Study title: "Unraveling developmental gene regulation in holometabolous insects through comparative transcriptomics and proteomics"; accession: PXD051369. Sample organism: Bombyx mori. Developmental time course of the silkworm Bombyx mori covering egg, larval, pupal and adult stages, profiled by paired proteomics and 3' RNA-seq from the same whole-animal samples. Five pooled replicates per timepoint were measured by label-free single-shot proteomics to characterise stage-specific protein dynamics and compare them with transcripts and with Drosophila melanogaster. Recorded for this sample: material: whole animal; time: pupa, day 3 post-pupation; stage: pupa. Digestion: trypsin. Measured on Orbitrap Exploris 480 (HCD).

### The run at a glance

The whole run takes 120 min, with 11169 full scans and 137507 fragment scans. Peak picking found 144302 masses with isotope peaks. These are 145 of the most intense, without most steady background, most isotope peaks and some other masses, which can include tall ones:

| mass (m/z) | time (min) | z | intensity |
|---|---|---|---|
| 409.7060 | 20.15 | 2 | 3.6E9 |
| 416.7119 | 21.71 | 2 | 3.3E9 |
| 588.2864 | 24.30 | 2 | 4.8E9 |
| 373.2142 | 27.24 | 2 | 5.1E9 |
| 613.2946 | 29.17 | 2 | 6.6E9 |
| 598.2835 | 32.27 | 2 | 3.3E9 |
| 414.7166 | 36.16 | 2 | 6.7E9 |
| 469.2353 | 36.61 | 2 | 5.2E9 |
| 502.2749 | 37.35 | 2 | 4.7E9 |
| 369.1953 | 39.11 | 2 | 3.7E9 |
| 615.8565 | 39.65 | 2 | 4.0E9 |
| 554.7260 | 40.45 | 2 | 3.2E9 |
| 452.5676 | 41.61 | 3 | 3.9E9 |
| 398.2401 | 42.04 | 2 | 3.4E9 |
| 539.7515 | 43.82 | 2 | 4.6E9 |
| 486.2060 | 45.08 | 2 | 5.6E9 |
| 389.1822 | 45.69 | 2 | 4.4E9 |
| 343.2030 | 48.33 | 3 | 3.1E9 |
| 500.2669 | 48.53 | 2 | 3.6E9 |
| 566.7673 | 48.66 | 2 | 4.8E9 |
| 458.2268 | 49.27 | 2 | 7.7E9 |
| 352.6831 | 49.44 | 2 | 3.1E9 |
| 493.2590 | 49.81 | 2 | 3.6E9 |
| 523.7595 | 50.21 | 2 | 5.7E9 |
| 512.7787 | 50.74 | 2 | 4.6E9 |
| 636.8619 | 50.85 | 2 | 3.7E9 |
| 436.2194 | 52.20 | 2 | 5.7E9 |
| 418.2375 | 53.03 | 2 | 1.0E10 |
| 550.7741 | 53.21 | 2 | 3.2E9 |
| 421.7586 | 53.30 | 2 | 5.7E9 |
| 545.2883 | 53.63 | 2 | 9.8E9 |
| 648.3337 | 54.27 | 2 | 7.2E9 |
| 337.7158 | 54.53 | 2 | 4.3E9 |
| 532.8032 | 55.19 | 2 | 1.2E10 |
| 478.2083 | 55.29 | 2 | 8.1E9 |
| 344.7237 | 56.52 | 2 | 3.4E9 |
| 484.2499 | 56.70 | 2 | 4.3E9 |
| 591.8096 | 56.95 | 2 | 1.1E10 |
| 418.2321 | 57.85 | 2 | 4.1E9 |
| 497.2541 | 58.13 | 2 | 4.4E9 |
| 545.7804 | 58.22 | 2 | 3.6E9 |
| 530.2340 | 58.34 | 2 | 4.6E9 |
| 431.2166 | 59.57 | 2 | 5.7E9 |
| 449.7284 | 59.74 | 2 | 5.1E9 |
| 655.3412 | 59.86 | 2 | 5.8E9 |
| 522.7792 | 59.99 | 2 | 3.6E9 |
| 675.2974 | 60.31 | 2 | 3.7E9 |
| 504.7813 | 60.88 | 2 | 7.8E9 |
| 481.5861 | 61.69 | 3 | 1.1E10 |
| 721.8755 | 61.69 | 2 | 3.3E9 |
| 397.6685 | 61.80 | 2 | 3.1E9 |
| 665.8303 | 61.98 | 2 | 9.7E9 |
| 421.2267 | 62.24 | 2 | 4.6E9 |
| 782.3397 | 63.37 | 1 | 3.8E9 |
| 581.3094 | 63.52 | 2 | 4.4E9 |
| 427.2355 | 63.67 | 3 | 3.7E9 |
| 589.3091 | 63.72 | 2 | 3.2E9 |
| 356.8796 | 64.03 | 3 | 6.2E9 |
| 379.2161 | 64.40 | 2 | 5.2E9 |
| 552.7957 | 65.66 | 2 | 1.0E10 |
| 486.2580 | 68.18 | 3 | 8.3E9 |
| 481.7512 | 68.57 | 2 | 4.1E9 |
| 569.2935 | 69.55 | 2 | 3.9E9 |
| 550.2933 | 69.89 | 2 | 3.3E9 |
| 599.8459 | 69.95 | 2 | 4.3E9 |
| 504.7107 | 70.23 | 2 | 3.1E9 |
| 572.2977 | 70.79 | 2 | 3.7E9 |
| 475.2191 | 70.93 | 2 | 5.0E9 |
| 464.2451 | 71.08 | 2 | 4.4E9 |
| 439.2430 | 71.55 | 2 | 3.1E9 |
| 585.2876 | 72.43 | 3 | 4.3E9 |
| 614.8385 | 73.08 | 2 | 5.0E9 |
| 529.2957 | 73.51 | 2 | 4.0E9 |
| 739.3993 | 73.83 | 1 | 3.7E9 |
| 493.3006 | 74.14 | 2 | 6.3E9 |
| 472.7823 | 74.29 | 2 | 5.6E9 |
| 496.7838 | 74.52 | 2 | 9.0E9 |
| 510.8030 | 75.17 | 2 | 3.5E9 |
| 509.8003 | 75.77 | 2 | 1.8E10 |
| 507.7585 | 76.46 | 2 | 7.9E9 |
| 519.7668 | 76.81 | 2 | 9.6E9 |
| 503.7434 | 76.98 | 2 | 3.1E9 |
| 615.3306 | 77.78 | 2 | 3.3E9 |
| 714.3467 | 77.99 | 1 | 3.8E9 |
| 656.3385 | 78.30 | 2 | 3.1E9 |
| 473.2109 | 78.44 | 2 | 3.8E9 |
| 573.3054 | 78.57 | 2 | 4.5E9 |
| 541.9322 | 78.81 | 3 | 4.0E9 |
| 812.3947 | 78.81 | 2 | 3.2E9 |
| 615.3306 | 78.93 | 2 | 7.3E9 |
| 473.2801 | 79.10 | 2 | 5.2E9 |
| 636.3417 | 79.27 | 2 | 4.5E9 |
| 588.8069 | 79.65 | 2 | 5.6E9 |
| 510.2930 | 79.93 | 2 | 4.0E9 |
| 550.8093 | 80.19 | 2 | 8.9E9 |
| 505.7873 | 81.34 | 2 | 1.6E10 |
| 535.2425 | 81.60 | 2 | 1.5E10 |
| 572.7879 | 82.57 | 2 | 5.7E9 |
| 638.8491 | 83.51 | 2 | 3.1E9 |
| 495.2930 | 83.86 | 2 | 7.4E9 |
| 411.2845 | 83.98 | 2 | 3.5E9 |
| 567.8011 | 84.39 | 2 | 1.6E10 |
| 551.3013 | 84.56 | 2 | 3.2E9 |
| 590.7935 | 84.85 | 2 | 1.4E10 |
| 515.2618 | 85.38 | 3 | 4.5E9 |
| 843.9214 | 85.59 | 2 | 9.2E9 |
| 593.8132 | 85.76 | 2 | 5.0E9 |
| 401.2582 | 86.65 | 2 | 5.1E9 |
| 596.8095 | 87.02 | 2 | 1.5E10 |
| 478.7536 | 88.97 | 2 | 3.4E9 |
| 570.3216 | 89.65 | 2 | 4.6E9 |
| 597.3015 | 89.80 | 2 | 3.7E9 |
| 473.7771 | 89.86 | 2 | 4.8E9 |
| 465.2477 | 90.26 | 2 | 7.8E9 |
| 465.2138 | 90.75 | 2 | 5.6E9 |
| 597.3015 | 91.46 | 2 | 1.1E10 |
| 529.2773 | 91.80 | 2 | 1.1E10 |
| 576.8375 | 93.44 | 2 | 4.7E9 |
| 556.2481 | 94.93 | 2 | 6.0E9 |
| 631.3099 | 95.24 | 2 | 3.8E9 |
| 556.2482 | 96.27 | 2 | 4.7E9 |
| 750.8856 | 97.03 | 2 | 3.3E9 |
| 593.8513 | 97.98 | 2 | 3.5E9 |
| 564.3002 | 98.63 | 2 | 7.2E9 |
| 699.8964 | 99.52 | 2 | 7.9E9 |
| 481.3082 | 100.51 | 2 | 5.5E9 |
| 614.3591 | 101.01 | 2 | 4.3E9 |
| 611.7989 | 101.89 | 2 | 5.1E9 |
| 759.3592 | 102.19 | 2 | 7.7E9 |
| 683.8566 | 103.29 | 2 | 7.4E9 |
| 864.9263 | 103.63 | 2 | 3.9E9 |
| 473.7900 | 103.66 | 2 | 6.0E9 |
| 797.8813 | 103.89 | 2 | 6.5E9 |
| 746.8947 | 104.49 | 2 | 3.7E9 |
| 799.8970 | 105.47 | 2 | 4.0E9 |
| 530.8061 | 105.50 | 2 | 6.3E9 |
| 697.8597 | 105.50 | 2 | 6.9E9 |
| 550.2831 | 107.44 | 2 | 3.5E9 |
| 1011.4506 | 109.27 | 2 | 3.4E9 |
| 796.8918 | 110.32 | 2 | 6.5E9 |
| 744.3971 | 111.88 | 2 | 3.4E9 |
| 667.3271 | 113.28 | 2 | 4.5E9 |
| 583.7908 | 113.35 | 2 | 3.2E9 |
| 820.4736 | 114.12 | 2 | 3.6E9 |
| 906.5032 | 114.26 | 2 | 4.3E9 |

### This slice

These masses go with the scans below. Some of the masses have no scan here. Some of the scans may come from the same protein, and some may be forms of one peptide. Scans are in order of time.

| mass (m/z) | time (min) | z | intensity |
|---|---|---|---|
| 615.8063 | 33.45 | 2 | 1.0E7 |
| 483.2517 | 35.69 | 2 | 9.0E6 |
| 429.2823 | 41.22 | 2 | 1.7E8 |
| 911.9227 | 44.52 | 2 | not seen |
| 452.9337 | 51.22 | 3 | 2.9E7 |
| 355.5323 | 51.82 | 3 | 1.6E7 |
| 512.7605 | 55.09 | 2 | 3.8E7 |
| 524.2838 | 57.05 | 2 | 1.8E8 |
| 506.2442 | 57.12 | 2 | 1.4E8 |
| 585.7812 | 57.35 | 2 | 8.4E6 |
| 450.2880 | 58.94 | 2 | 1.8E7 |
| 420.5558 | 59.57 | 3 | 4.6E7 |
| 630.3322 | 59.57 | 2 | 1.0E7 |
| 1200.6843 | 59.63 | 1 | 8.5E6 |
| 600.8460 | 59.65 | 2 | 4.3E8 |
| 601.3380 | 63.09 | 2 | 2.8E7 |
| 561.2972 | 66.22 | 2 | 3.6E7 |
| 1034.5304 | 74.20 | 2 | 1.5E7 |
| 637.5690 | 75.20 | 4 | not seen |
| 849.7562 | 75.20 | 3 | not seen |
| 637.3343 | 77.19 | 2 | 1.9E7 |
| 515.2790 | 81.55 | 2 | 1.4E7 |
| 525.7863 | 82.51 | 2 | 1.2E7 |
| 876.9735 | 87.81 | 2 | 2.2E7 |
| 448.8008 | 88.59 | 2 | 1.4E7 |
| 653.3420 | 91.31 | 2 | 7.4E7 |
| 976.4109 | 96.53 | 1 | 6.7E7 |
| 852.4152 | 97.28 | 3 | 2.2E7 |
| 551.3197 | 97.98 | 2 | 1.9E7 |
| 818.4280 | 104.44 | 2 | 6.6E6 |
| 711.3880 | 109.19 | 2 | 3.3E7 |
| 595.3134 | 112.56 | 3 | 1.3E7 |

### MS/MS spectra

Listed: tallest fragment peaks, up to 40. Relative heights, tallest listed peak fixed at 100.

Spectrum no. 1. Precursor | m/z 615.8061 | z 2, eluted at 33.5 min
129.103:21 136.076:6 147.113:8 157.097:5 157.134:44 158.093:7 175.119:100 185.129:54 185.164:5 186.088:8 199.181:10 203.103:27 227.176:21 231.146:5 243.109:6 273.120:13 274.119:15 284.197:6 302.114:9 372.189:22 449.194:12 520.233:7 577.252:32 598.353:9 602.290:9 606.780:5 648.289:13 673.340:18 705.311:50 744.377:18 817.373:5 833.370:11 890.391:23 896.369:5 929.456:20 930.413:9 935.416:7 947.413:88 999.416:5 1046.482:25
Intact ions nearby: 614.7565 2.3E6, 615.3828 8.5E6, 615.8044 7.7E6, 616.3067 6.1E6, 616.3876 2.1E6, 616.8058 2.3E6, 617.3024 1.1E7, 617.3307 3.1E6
Annotated peaks: 129.103 internal VG-CO; 157.097 internal VG; 157.134 a2; 158.093 y1-NH3; 175.119 y1; 185.129 b2; 186.088 internal GQ; 243.109 internal GGQ; 284.197 b3; 449.194 y4; 520.233 y5; 577.252 y6; 648.289 y7; 705.311 y8; 833.370 y9; 890.391 y10; 947.413 y11; 1046.482 y12
Ranked matches:
#1 ALVGGQGAGAGGC(cam)R (0.99)
From: Vesicle tethering protein Uso1/P115-like head domain-containing protein (A0A8R2R3D2)

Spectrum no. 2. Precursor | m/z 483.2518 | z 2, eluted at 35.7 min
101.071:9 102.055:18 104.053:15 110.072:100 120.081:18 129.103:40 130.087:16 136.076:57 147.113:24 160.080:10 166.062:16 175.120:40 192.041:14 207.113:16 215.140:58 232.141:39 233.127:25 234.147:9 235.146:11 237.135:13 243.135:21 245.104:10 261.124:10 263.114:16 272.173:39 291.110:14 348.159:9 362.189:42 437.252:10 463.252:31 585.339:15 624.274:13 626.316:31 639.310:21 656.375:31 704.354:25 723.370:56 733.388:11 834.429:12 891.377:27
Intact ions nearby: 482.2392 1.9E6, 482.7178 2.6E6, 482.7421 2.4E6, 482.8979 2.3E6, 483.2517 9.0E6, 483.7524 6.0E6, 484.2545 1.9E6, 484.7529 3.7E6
Annotated peaks: 102.055 imm(E); 129.103 y1-H2O; 130.087 y1-NH3; 136.076 imm(Y); 147.113 y1; 215.140 a2; 234.147 y2; 243.135 b2; 348.159 internal PYS; 362.189 y7++; 463.252 y5; 626.316 y6; 723.370 y7
Ranked matches:
#1 LEPYSAASK (0.99)
From: Vesicle tethering protein Uso1/P115-like head domain-containing protein (A0A8R2R3D2)

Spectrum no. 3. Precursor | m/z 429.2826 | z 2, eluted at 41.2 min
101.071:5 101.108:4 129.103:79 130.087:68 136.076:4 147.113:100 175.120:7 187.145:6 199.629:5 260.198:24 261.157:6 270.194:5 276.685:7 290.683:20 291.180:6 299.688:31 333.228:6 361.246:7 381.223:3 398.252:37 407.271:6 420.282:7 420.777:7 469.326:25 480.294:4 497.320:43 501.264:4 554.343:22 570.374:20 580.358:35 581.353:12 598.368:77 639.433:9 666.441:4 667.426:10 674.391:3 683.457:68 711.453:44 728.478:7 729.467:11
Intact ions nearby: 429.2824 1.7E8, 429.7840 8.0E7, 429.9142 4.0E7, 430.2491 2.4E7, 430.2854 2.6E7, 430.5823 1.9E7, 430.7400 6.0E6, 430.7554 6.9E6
Annotated peaks: 101.071 imm(Q); 101.108 imm(K); 129.103 y1-H2O; 130.087 y1-NH3; 147.113 y1; 260.198 y2; 270.194 b2; 290.683 b5-H2O++; 299.688 b5++; 361.246 y3; 381.223 b3-NH3; 398.252 b3; 420.282 parent-H2O++; 469.326 a4; 480.294 b4-NH3; 497.320 b4; 570.374 a5; 580.358 b5-H2O; 598.368 b5; 683.457 a6; 711.453 b6
Ranked matches:
#1 RLQVTLK (0.99)
From: Large ribosomal subunit protein uL30 (RpL7, Q5UAT4)

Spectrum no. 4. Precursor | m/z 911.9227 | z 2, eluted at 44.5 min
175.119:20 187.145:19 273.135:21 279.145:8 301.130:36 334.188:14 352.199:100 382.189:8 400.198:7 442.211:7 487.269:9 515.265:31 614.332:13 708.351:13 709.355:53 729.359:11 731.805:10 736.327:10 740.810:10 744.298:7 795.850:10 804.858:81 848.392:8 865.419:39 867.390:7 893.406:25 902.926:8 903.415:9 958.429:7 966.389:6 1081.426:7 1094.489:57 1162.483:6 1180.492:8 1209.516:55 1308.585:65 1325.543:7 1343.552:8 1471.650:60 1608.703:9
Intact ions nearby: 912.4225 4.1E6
Annotated peaks: 187.145 a2; 273.135 internal HY-CO; 301.130 internal HY; 334.188 b3-H2O; 352.199 b3; 400.198 internal HYV; 487.269 a4; 515.265 b4; 614.332 b5; 729.359 b6; 736.327 y13++; 795.850 y14-H2O++; 804.858 y14++; 848.392 y7-NH3; 865.419 y7; 902.926 parent-H2O++; 903.415 parent-NH3++; 958.429 b9; 1094.489 y10; 1209.516 y11; 1308.585 y12; 1471.650 y13; 1608.703 y14
Ranked matches:
#1 TIHYVDGGDFGNREDK (0.90)
From: Large ribosomal subunit protein uL30 (RpL7, Q5UAT4)

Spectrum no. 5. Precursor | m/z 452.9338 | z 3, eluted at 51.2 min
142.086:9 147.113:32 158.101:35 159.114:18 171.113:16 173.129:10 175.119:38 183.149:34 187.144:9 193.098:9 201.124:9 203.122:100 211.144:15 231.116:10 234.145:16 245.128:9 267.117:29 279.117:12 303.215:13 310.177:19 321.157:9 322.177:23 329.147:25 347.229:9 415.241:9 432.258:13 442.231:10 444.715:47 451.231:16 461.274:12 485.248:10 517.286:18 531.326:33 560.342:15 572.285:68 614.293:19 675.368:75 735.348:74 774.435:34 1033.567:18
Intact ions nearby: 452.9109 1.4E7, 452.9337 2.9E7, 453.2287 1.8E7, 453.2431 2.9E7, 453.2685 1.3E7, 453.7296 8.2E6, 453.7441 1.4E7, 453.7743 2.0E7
Annotated peaks: 175.119 y1; 183.149 a2; 211.144 b2; 303.215 y2; 415.241 y11+++; 432.258 y3; 517.286 y9++; 531.326 y4; 1033.567 y9
Ranked matches:
#1 IPITSNSIVEKR (0.99)
From: Large ribosomal subunit protein uL30 (RpL7, Q5UAT4)
Looks chimeric with: MVDVNLSK (2+), giving 147.113 y1; 231.116 b2; 234.145 y2; 347.229 y3; 461.274 y4; 560.342 y5; 675.368 y6; 774.435 y7

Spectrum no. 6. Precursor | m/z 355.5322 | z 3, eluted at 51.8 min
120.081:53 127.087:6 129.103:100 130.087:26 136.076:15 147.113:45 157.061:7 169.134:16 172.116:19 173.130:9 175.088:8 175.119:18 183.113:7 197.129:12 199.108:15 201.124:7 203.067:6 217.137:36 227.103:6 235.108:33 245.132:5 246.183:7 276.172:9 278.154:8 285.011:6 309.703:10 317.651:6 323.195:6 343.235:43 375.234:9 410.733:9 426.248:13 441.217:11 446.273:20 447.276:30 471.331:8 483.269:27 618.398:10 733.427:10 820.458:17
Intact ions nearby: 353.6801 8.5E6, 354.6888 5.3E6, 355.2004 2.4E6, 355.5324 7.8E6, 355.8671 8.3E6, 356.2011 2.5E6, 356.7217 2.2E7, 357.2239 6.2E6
Annotated peaks: 120.081 imm(F); 129.103 y1-H2O; 130.087 y1-NH3; 147.113 y1; 217.137 a2; 245.132 b2; 246.183 y2; 309.703 y5++; 343.235 y3; 410.733 y7++; 471.331 y4; 618.398 y5; 733.427 y6; 820.458 y7
Ranked matches:
#1 MLSDFKPVK (0.99)
From: Enoyl-[acyl-carrier-protein] reductase, mitochondrial (A0A8R2GAA2)

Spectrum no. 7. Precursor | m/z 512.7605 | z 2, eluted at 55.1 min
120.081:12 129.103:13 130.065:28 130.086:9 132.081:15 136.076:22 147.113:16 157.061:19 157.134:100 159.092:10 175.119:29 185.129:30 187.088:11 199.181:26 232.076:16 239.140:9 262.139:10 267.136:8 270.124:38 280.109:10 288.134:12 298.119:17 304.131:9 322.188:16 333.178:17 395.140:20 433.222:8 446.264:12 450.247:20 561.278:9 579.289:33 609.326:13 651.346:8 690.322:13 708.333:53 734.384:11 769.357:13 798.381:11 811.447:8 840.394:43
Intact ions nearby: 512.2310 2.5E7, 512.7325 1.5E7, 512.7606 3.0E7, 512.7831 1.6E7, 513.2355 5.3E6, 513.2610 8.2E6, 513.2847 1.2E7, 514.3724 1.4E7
Annotated peaks: 129.103 y1-H2O; 130.086 y1-NH3; 136.076 imm(Y); 147.113 y1; 157.134 a2; 185.129 b2; 262.139 y2; 333.178 y3; 395.140 internal AC(cam)Y; 446.264 y4; 609.326 y5; 769.357 y6; 840.394 y7
Ranked matches:
#1 AIAC(cam)YLADK (0.99)
From: Glutathione S-transferase (101746194, Q2F690)

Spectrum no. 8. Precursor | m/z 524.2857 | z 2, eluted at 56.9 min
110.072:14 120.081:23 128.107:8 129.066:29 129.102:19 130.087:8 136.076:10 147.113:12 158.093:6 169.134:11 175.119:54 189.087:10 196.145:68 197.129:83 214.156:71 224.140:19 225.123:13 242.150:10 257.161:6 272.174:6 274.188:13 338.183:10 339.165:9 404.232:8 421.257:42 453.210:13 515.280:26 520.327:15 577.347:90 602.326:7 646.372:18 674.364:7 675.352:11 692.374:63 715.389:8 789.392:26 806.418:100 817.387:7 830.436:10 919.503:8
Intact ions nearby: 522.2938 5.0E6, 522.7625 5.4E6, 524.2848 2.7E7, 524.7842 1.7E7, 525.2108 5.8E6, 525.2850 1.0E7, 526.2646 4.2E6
Annotated peaks: 120.081 imm(F); 158.093 y1-NH3; 175.119 y1; 214.156 a2; 224.140 b2-H2O; 225.123 b2-NH3; 242.150 b2; 257.161 y2-NH3; 274.188 y2; 338.183 b3-H2O; 339.165 b3-NH3; 404.232 y3-NH3; 421.257 y3; 453.210 b4-H2O; 515.280 parent-H2O++; 520.327 y4; 577.347 y5; 675.352 y6-NH3; 692.374 y6; 789.392 y7-NH3; 806.418 y7; 919.503 y8
Ranked matches:
#1 QINN(deam)GVFVR (0.99)
From: Large ribosomal subunit protein uL30 (RpL7, Q5UAT4)

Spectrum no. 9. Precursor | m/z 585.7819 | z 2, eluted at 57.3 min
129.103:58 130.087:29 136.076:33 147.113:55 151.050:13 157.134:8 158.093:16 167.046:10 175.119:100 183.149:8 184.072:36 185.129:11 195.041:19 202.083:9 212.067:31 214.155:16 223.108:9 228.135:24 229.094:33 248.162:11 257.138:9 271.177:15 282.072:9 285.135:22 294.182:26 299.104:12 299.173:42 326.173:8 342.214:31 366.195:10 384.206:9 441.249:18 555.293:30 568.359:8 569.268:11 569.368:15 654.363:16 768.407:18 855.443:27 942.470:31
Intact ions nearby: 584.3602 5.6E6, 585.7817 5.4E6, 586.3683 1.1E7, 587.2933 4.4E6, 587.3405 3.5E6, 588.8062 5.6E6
Annotated peaks: 129.103 y1-H2O; 130.087 y1-NH3; 147.113 y1; 212.067 b2-NH3; 229.094 b2; 294.182 y2; 441.249 y3; 555.293 y4; 654.363 y5; 768.407 y6; 855.443 y7; 942.470 y8
Ranked matches:
#1 NNSSNVNFFK (0.99)
From: Vesicle tethering protein Uso1/P115-like head domain-containing protein (A0A8R2R3D2)

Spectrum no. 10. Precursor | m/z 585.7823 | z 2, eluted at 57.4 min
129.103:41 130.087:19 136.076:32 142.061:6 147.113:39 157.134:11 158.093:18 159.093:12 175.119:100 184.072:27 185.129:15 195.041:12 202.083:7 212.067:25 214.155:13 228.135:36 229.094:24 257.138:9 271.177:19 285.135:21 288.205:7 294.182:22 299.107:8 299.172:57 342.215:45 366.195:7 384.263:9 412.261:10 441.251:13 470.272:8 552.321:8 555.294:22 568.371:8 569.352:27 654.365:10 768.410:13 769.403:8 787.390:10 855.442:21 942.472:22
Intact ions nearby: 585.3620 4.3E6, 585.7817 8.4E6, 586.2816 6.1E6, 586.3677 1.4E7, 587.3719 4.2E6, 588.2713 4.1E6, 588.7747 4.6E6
The same precursor as scan 9 and at about the same time. Shared peaks include scan 9's y1, y2, y3, y4, y5, y6, y7 and y8.
Annotated peaks: 129.103 y1-H2O; 130.087 y1-NH3; 147.113 y1; 212.067 b2-NH3; 229.094 b2; 294.182 y2; 441.251 y3; 555.294 y4; 654.365 y5; 768.410 y6; 855.442 y7; 942.472 y8
Ranked matches:
#1 NNSSNVNFFK (0.99)
From: Vesicle tethering protein Uso1/P115-like head domain-containing protein (A0A8R2R3D2)

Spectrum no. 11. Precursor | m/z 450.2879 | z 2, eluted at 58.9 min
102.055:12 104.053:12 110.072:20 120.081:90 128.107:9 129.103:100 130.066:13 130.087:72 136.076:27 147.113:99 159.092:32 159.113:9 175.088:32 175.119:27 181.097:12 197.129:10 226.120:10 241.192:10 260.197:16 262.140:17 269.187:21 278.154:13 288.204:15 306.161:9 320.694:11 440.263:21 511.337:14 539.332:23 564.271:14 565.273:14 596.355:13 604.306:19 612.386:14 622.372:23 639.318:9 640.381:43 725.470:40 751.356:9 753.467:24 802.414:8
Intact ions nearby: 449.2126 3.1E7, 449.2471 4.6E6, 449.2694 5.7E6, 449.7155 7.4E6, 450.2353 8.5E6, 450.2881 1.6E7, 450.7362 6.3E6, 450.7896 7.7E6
Against scan 3, the neutral mass is about 42.01 Da heavier. The peaks in common include that scan's y1 and y2. Shifted by that mass, divided by the ion's charge: that scan's b3 to 440.263, b4 to 539.332, b5 to 640.381, b5++ to 320.694, b6 to 753.467.
Annotated peaks: 129.103 y1-H2O; 130.087 y1-NH3; 147.113 y1; 260.197 y2; 320.694 b5++; 440.263 b3; 511.337 a4; 539.332 b4; 612.386 a5; 622.372 b5-H2O; 640.381 b5; 725.470 a6; 753.467 b6
Ranked matches:
#1 (ac)-RLQVTLK (0.75)
From: Large ribosomal subunit protein uL30 (RpL7, Q5UAT4), if the peptide is right

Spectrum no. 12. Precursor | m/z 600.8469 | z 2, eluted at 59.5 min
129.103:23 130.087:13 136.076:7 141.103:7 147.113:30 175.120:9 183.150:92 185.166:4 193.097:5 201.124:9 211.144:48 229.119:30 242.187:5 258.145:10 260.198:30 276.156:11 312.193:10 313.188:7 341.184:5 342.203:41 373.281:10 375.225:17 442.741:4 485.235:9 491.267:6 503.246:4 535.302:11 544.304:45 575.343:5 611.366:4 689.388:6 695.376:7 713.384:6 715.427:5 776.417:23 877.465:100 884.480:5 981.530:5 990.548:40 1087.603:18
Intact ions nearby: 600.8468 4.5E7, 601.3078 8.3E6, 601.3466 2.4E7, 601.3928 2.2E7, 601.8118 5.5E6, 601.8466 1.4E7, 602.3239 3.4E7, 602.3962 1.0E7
Relative to scan 5, the neutral mass is about 156.10 Da lighter. The peaks in common include scan 5's b2. Moved by the same mass: scan 5's y2 to 147.113 (y1 here), y3 to 276.156 (y2 here), y4 to 375.225 (y3 here), y9 to 877.465 (y8 here).
Annotated peaks: 129.103 y1-H2O; 130.087 y1-NH3; 147.113 y1; 183.150 a2; 201.124 internal SI; 211.144 b2; 229.119 internal VE; 258.145 y2-H2O; 276.156 y2; 312.193 internal PIT; 342.203 internal IVE; 375.225 y3; 535.302 y10-H2O++; 544.304 y10++; 575.343 y5; 689.388 y6; 695.376 b7-H2O; 713.384 b7; 776.417 y7; 877.465 y8; 990.548 y9; 1087.603 y10
Ranked matches:
#1 IPITSNSIVEK (0.99)
From: Large ribosomal subunit protein uL30 (RpL7, Q5UAT4)

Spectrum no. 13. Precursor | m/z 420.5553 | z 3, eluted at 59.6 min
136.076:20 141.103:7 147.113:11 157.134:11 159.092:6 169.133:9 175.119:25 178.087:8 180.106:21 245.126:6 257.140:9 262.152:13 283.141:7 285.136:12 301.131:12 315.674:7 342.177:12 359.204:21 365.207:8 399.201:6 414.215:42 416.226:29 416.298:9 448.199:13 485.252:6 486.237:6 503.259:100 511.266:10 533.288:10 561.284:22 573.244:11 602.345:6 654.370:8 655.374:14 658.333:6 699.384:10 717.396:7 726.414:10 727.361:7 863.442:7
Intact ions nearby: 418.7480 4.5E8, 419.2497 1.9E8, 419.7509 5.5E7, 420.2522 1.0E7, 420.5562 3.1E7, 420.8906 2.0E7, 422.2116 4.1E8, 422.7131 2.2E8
Annotated peaks: 136.076 imm(Y); 175.119 y1; 180.106 y3++; 245.126 y2-NH3; 257.140 internal HF-CO; 262.152 y2; 285.136 internal HF; 301.131 internal YH; 342.177 y3-NH3; 359.204 y3; 399.201 y4-NH3; 414.215 b3; 416.226 y4; 448.199 internal YHF; 485.252 y5-H2O; 486.237 y5-NH3; 503.259 y5; 533.288 a4; 561.284 b4; 658.333 b5; 699.384 y7
Ranked matches:
#1 LYHFPVSGPSR (0.99)
From: Glutathione S-transferase (101746194, Q2F690)

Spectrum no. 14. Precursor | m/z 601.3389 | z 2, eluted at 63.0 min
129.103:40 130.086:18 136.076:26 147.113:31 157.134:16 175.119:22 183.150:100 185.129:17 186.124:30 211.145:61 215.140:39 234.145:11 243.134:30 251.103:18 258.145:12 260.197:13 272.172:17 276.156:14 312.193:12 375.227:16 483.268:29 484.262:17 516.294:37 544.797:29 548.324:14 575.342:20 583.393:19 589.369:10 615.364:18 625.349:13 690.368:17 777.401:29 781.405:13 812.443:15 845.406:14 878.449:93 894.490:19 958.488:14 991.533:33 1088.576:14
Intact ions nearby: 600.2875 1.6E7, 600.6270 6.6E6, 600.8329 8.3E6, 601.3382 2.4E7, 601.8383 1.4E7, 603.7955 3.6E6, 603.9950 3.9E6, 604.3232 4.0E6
Compared with scan 12, this peptide measures about 0.98 Da heavier. The peaks in common include scan 12's b2, y1, y2, y3 and y5. Moved by the same mass, divided by the ion's charge: that scan's y6 to 690.368, y7 to 777.401, y8 to 878.449, y9 to 991.533, y10++ to 544.797.
Annotated peaks: 129.103 y1-H2O; 130.086 y1-NH3; 147.113 y1; 183.150 a2; 211.145 b2; 215.140 internal IT; 258.145 y2-H2O; 276.156 y2; 312.193 internal PIT; 375.227 y3; 544.797 y10++; 575.342 y5; 690.368 y6; 777.401 y7; 878.449 y8; 991.533 y9
Ranked matches:
#1 IPITSN(deam)SIVEK (0.99)
From: Large ribosomal subunit protein uL30 (RpL7, Q5UAT4)

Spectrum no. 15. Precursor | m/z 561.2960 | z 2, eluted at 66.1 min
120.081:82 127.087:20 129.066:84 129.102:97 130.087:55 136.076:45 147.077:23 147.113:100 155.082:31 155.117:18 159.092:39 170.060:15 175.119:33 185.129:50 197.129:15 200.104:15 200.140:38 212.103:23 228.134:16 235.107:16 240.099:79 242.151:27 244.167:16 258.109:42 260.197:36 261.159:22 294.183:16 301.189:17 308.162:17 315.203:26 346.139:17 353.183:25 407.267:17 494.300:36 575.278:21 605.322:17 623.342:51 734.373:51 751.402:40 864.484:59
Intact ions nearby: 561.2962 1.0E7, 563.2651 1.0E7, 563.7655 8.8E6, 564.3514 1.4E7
Annotated peaks: 120.081 imm(F); 129.102 y1-H2O; 130.087 y1-NH3; 147.113 y1; 235.107 internal SF; 240.099 b2-H2O; 242.151 internal QL; 258.109 b2; 260.197 y2; 261.159 internal FL; 353.183 b3-H2O; 407.267 y3; 494.300 y4; 623.342 y5; 734.373 y6-NH3; 751.402 y6; 864.484 y7
Ranked matches:
#1 EQLQESFLK (0.99)
From: Glutathione S-transferase (101746194, Q2F690)

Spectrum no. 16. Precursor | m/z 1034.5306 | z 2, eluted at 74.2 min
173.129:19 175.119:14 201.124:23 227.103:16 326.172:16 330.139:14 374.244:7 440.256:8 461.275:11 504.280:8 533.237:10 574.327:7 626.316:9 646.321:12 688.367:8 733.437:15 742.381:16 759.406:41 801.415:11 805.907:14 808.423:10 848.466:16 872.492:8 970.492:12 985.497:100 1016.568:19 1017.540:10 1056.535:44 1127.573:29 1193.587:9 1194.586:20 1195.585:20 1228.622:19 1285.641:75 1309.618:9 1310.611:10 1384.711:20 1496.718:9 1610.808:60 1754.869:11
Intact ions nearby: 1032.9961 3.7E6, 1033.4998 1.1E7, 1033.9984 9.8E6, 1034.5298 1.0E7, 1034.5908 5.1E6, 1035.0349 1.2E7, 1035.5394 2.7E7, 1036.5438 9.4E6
Annotated peaks: 173.129 a2; 175.119 y1; 201.124 b2; 227.103 internal PE; 326.172 internal PEV; 440.256 b5-H2O; 504.280 y4; 801.415 y7; 805.907 y16++; 985.497 y9; 1056.535 y10; 1127.573 y11; 1228.622 y12; 1285.641 y13; 1384.711 y14; 1496.718 y15-NH3; 1610.808 y16; 1754.869 y18
Ranked matches:
#1 TVLGSPEVGTAAPSPAETVER (0.99)
From: Vesicle tethering protein Uso1/P115-like head domain-containing protein (A0A8R2R3D2)

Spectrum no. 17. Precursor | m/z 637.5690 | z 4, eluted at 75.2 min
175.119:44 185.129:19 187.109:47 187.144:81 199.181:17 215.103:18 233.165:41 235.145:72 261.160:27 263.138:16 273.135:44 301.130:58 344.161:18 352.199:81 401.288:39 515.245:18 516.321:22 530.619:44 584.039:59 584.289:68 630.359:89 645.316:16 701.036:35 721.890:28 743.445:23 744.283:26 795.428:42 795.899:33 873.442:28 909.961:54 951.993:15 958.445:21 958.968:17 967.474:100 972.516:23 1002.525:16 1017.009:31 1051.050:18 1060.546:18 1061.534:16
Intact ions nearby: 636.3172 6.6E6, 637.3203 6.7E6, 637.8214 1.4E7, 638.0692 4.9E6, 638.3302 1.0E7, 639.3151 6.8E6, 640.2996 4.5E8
Annotated peaks: 175.119 y1; 187.109 internal VD-CO; 187.144 a2; 215.103 internal VD; 235.145 internal YV-CO; 263.138 internal YV; 273.135 internal HY-CO; 301.130 internal HY; 352.199 b3; 401.288 y3; 516.321 y4; 530.619 y13+++; 584.039 y20++++; 584.289 y20++++ isotope; 630.359 y5; 645.316 y17+++; 721.890 y12++; 743.445 y6; 795.428 y13++; 909.961 y16++; 958.968 y17-NH3++; 967.474 y17++; 1017.009 y18++
Ranked matches:
#1 TIHYVDGGDFGNREDKINDLLR (0.99)
From: Large ribosomal subunit protein uL30 (RpL7, Q5UAT4)

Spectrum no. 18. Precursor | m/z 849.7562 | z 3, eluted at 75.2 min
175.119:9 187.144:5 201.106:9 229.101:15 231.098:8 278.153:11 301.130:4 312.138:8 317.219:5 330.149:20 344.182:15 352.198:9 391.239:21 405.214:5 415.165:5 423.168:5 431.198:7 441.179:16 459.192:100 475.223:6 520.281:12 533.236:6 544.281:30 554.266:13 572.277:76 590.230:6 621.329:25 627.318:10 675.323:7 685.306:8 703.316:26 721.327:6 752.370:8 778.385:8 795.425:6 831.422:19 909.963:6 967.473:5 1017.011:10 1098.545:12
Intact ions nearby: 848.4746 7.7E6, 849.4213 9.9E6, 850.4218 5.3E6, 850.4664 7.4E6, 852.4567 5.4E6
The same neutral mass as scan 17, at another charge and at about the same time. Shared peaks include scan 17's b3, y1, y13++, y16++, y17++ and y18++.
Annotated peaks: 175.119 y1; 187.144 a2; 352.198 b3; 778.385 y20+++; 795.425 y13++; 909.963 y16++; 967.473 y17++; 1017.011 y18++; 1098.545 y19++
Ranked matches:
#1 TIHYVDGGDFGNREDKINDLLR (0.90)
From: Large ribosomal subunit protein uL30 (RpL7, Q5UAT4)

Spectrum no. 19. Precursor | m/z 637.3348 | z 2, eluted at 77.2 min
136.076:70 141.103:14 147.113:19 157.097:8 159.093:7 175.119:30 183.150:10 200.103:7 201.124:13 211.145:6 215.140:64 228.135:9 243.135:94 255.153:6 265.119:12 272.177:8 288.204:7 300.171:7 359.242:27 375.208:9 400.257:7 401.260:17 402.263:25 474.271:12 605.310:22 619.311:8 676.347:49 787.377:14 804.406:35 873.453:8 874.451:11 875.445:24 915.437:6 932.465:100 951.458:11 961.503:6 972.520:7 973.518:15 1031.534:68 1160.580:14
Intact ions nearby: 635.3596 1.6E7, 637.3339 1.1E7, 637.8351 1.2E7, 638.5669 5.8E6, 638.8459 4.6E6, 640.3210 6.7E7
Annotated peaks: 157.097 internal VG; 175.119 y1; 200.103 internal AQ; 215.140 a2; 228.135 internal VGA; 243.135 b2; 288.204 y2; 359.242 y3; 474.271 y4; 605.310 y5; 676.347 y6; 787.377 y7-NH3; 804.406 y7; 875.445 y8; 932.465 y9; 1031.534 y10; 1160.580 y11
Ranked matches:
#1 IEVGAQAMDALR (0.99)
From: Vesicle tethering protein Uso1/P115-like head domain-containing protein (A0A8R2R3D2)

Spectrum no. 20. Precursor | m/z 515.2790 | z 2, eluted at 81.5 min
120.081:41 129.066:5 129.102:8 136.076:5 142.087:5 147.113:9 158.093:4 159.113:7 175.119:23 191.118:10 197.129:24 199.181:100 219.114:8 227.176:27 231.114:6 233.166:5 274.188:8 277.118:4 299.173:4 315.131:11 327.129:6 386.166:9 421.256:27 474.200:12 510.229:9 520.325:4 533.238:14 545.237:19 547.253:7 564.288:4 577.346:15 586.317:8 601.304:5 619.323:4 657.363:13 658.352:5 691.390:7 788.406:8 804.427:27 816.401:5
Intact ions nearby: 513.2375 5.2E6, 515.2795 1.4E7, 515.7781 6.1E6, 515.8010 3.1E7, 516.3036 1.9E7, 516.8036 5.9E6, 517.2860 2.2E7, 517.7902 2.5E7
Relative to scan 8, this peptide measures about 18.01 Da lighter. Recurring here: that scan's y1, y2, y3, y4 and y5.
Annotated peaks: 120.081 imm(F); 158.093 y1-NH3; 175.119 y1; 197.129 a2; 274.188 y2; 421.256 y3; 510.229 b5; 520.325 y4; 577.346 y5; 691.390 y6; 788.406 y7-NH3
Ranked matches:
#1 (pyro)-QINNGVFVR (0.99)
From: Large ribosomal subunit protein uL30 (RpL7, Q5UAT4)

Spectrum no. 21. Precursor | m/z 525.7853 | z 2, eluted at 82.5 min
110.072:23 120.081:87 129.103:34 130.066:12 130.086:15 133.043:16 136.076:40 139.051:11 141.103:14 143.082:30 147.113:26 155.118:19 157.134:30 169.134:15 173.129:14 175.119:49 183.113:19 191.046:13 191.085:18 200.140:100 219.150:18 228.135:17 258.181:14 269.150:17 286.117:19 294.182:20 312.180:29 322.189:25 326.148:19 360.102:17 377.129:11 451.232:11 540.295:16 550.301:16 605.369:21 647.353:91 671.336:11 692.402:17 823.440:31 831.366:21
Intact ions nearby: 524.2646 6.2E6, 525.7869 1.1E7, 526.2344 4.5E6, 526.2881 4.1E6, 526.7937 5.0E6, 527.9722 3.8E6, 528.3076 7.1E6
Annotated peaks: 120.081 imm(F); 129.103 y1-H2O; 130.086 y1-NH3; 147.113 y1; 200.140 a2; 228.135 b2; 294.182 y2; 605.369 y5; 692.402 y6; 823.440 y7
Ranked matches:
#1 NIMSPTLFK (0.99)
From: Vesicle tethering protein Uso1/P115-like head domain-containing protein (A0A8R2R3D2)

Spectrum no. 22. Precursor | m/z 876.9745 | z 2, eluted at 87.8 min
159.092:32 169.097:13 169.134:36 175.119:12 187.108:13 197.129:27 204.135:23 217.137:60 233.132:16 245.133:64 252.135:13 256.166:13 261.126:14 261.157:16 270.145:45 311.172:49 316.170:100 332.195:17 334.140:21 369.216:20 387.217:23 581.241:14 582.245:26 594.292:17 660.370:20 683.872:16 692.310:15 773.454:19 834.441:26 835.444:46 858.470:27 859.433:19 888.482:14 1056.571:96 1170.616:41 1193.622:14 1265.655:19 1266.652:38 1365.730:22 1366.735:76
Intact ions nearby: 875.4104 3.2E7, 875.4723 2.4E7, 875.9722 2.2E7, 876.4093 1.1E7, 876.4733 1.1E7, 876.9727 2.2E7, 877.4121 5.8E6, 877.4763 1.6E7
Annotated peaks: 169.097 internal AP; 169.134 internal PV-CO; 187.108 y2-NH3; 197.129 internal PV; 204.135 y2; 217.137 a2; 245.133 b2; 256.166 internal LAA; 311.172 internal PVN; 316.170 b3; 332.195 y3; 594.292 internal PVNPAD; 660.370 y6; 683.872 y13++; 773.454 y7; 888.482 y8; 1056.571 y10; 1170.616 y11; 1366.735 y13
Ranked matches:
#1 MLAAPVNPADINTIQGK (0.99)
From: Enoyl-[acyl-carrier-protein] reductase, mitochondrial (A0A8R2GAA2)

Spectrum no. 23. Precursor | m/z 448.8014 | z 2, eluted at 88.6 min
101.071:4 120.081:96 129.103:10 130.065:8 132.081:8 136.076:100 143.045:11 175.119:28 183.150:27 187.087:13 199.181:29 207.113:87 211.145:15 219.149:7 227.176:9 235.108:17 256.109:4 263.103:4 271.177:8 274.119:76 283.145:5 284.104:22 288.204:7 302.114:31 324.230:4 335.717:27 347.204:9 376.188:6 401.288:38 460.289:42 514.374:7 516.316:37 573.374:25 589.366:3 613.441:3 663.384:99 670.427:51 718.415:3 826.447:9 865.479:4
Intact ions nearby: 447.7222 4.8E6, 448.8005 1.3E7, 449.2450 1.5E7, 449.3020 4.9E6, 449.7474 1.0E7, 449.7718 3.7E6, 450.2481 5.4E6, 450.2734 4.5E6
Annotated peaks: 175.119 y1; 199.181 a2; 227.176 b2; 324.230 b3; 335.717 y6++; 347.204 y3; 460.289 y4; 573.374 y5; 670.427 y6
Ranked matches:
#1 LLPLLATR (0.99)
From: Vesicle tethering protein Uso1/P115-like head domain-containing protein (A0A8R2R3D2)
Looks chimeric with: AYFDILR (2+), giving 235.108 b2; 288.204 y2; 401.288 y3; 516.316 y4; 663.384 y5; 826.447 y6

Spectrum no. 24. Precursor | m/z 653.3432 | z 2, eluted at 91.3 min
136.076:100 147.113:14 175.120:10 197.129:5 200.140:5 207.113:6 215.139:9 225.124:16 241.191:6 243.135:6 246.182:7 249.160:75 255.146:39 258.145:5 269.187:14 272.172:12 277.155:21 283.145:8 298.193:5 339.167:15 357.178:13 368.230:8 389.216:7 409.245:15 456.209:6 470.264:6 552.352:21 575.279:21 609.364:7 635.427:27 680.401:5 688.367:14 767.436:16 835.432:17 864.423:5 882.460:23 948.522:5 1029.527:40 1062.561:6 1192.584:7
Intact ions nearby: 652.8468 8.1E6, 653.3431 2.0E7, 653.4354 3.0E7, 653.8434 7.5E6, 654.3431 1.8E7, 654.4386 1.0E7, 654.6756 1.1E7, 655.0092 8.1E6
Annotated peaks: 136.076 imm(Y); 147.113 y1; 246.182 y2; 249.160 a2; 277.155 b2; 409.245 y3; 609.364 y5; 680.401 y6; 767.436 y7; 882.460 y8; 1029.527 y9; 1192.584 y10
Ranked matches:
#1 LYFDSASLYVK (0.99)
From: Glutathione S-transferase (101746194, Q2F690)

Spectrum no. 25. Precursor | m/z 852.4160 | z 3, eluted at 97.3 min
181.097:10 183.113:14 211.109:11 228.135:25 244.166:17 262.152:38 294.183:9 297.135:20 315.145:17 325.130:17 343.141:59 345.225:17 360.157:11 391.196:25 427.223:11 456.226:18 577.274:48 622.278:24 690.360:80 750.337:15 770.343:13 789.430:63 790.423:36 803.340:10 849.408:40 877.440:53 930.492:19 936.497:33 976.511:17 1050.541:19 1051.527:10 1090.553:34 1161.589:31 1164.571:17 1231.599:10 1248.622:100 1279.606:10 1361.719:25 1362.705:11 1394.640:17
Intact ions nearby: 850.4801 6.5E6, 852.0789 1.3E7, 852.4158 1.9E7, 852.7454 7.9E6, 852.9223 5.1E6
Annotated peaks: 211.109 b2-NH3; 228.135 b2; 262.152 y2; 391.196 y3; 427.223 internal PTLD; 577.274 y4; 622.278 internal PQHC(cam)V; 690.360 y5; 750.337 b6; 789.430 y6; 849.408 b7; 936.497 y7; 1050.541 y8; 1279.606 y10; 1394.640 y11
Ranked matches:
#1 LNPQHC(cam)VPTLDDNNFVLWESR at M+1 (0.99)
From: Glutathione S-transferase (101746194, Q2F690)

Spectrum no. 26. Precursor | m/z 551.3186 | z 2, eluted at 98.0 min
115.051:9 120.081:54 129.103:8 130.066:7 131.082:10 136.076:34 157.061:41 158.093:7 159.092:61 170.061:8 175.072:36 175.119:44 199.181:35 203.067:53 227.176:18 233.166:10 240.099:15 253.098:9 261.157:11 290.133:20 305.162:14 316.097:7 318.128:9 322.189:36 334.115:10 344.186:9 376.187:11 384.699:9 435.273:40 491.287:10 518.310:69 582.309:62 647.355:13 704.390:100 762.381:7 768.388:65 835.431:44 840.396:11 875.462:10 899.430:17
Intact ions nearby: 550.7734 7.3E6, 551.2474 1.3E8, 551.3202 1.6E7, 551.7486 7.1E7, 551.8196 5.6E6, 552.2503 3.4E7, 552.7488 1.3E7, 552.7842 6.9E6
Annotated peaks: none
Ranked matches: not identified

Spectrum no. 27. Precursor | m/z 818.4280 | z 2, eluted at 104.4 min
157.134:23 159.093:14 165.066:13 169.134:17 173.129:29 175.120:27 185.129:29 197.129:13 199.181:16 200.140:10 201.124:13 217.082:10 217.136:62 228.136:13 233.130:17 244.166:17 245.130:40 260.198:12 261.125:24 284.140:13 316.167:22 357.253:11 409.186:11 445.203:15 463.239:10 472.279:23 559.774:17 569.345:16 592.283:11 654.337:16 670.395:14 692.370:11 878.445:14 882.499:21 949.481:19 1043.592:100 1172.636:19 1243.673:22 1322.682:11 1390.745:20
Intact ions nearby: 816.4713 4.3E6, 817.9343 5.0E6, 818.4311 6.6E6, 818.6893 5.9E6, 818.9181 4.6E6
Annotated peaks: 157.134 a2; 159.093 imm(W); 185.129 b2; 260.198 y2; 472.279 y4; 692.370 y6; 878.445 y7; 949.481 y8; 1322.682 y11
Ranked matches:
#1 IAEPYIAWGYPN(deam)LK (0.98)
From: Large ribosomal subunit protein uL30 (RpL7, Q5UAT4)

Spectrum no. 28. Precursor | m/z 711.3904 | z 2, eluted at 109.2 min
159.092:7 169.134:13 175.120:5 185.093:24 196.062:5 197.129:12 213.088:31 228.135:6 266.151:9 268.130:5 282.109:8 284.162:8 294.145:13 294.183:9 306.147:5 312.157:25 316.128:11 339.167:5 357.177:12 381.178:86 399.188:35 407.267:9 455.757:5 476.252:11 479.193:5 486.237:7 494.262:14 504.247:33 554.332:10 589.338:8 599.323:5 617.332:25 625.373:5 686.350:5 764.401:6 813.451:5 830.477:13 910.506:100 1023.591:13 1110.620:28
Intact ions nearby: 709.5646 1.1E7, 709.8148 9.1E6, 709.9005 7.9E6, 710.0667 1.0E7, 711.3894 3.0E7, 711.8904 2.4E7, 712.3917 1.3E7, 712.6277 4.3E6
Annotated peaks: 169.134 internal PV-CO; 185.093 a2; 197.129 internal PV; 213.088 b2; 284.162 a3; 294.145 b3-H2O; 294.183 y2; 306.147 internal SAF; 312.157 b3; 357.177 internal PTSA; 381.178 b4-H2O; 399.188 b4; 407.267 y3; 455.757 y8++; 494.262 b5-H2O; 504.247 internal PTSAF; 554.332 y4; 617.332 internal PTSAFI; 625.373 y5; 813.451 y7; 910.506 y8; 1023.591 y9; 1110.620 y10
Ranked matches:
#1 DPVSIPTSAFIFK (0.99)
From: Enoyl-[acyl-carrier-protein] reductase, mitochondrial (A0A8R2GAA2)

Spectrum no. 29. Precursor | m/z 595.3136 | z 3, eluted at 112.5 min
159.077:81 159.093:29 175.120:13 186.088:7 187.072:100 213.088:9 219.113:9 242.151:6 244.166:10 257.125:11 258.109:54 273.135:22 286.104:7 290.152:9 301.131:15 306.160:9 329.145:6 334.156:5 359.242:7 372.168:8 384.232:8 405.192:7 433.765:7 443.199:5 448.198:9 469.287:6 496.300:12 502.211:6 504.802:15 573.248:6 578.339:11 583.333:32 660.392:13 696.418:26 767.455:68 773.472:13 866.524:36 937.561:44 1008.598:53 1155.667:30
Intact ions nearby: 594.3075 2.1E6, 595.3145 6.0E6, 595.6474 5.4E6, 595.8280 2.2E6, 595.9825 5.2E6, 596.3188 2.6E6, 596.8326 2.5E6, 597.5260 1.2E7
Annotated peaks: 159.077 a2; 159.093 imm(W); 175.120 y1; 186.088 internal AN; 187.072 b2; 219.113 internal FA; 242.151 internal AAV; 257.125 internal AAN; 258.109 b3; 273.135 internal NW-CO; 290.152 internal FAA; 301.131 internal NW; 306.160 internal WF-CO; 329.145 b4; 334.156 internal WF; 359.242 y3; 372.168 internal ANW; 384.232 y7++; 405.192 internal WFA; 433.765 y8++; 448.198 internal NWF; 469.287 y9++; 496.300 y4; 504.802 y10++; 578.339 y11++; 583.333 y5; 696.418 y6; 767.455 y7; 866.524 y8; 937.561 y9; 1008.598 y10; 1155.667 y11
Ranked matches:
#1 DAAANWFAAVALSHALR (0.99)
From: Vesicle tethering protein Uso1/P115-like head domain-containing protein (A0A8R2R3D2)

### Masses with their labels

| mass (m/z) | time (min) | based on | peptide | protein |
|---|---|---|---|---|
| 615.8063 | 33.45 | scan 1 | ALVGGQGAGAGGC(cam)R | Vesicle tethering protein Uso1/P115-like head domain-containing protein (A0A8R2R3D2) |
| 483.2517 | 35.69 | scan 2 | LEPYSAASK | Vesicle tethering protein Uso1/P115-like head domain-containing protein (A0A8R2R3D2) |
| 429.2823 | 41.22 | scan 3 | RLQVTLK | RpL7 |
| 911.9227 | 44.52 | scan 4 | TIHYVDGGDFGNREDK | RpL7 |
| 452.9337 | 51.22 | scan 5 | IPITSNSIVEKR | RpL7 |
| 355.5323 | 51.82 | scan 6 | MLSDFKPVK | Enoyl-[acyl-carrier-protein] reductase, mitochondrial (A0A8R2GAA2) |
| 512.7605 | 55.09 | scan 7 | AIAC(cam)YLADK | Glutathione S-transferase (Q2F690) |
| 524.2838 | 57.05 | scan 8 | QINN(deam)GVFVR | RpL7 |
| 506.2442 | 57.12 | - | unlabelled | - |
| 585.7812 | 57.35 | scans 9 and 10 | NNSSNVNFFK | Vesicle tethering protein Uso1/P115-like head domain-containing protein (A0A8R2R3D2) |
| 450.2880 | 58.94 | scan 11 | (ac)-RLQVTLK (uncertain) | RpL7, if the peptide is right |
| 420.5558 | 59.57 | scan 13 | LYHFPVSGPSR | Glutathione S-transferase (Q2F690) |
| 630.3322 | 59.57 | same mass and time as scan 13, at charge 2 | LYHFPVSGPSR | Glutathione S-transferase (Q2F690) |
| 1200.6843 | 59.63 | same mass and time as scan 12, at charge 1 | IPITSNSIVEK | RpL7 |
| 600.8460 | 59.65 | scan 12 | IPITSNSIVEK | RpL7 |
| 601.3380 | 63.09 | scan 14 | IPITSN(deam)SIVEK | RpL7 |
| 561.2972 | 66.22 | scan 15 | EQLQESFLK | Glutathione S-transferase (Q2F690) |
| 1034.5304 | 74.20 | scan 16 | TVLGSPEVGTAAPSPAETVER | Vesicle tethering protein Uso1/P115-like head domain-containing protein (A0A8R2R3D2) |
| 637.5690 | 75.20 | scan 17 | TIHYVDGGDFGNREDKINDLLR | RpL7 |
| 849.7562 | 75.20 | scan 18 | TIHYVDGGDFGNREDKINDLLR | RpL7 |
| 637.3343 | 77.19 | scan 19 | IEVGAQAMDALR | Vesicle tethering protein Uso1/P115-like head domain-containing protein (A0A8R2R3D2) |
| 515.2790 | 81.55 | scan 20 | (pyro)-QINNGVFVR | RpL7 |
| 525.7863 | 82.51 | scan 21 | NIMSPTLFK | Vesicle tethering protein Uso1/P115-like head domain-containing protein (A0A8R2R3D2) |
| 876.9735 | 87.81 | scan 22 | MLAAPVNPADINTIQGK | Enoyl-[acyl-carrier-protein] reductase, mitochondrial (A0A8R2GAA2) |
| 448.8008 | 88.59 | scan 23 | LLPLLATR | Vesicle tethering protein Uso1/P115-like head domain-containing protein (A0A8R2R3D2) |
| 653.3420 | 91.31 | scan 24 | LYFDSASLYVK | Glutathione S-transferase (Q2F690) |
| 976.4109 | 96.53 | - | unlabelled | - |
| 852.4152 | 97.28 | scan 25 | LNPQHC(cam)VPTLDDNNFVLWESR at M+1 | Glutathione S-transferase (Q2F690) |
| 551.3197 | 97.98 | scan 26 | unlabelled | - |
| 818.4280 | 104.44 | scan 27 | IAEPYIAWGYPN(deam)LK | RpL7 |
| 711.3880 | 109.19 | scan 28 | DPVSIPTSAFIFK | Enoyl-[acyl-carrier-protein] reductase, mitochondrial (A0A8R2GAA2) |
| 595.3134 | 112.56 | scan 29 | DAAANWFAAVALSHALR | Vesicle tethering protein Uso1/P115-like head domain-containing protein (A0A8R2R3D2) |

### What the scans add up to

- Scans 1, 2, 9, 10, 16, 19, 21, 23 and 29: 8 peptides of Vesicle tethering protein Uso1/P115-like head domain-containing protein (A0A8R2R3D2). These scans cover residues 10-30, 60-71, 93-101, 246-255, 263-270, 296-309, 436-452 and 587-595 of its 802 residues.
- Scans 3, 4, 5, 8, 12, 14, 17, 18, 20 and 27: 7 peptides of Large ribosomal subunit protein uL30 (RpL7, Q5UAT4). These scans cover residues 53-59, 137-145, 156-169, 188-199 and 245-266 of its 269 residues. Scan 11 may belong here too.
- Scans 6, 22 and 28: 3 peptides of Enoyl-[acyl-carrier-protein] reductase, mitochondrial (A0A8R2GAA2). These scans cover residues 67-83, 164-172 and 280-292 of its 639 residues.
- Scans 7, 13, 15, 24 and 25: 5 peptides of Glutathione S-transferase (101746194, Q2F690). These scans cover residues 6-16, 40-78 and 100-110 of its 216 residues.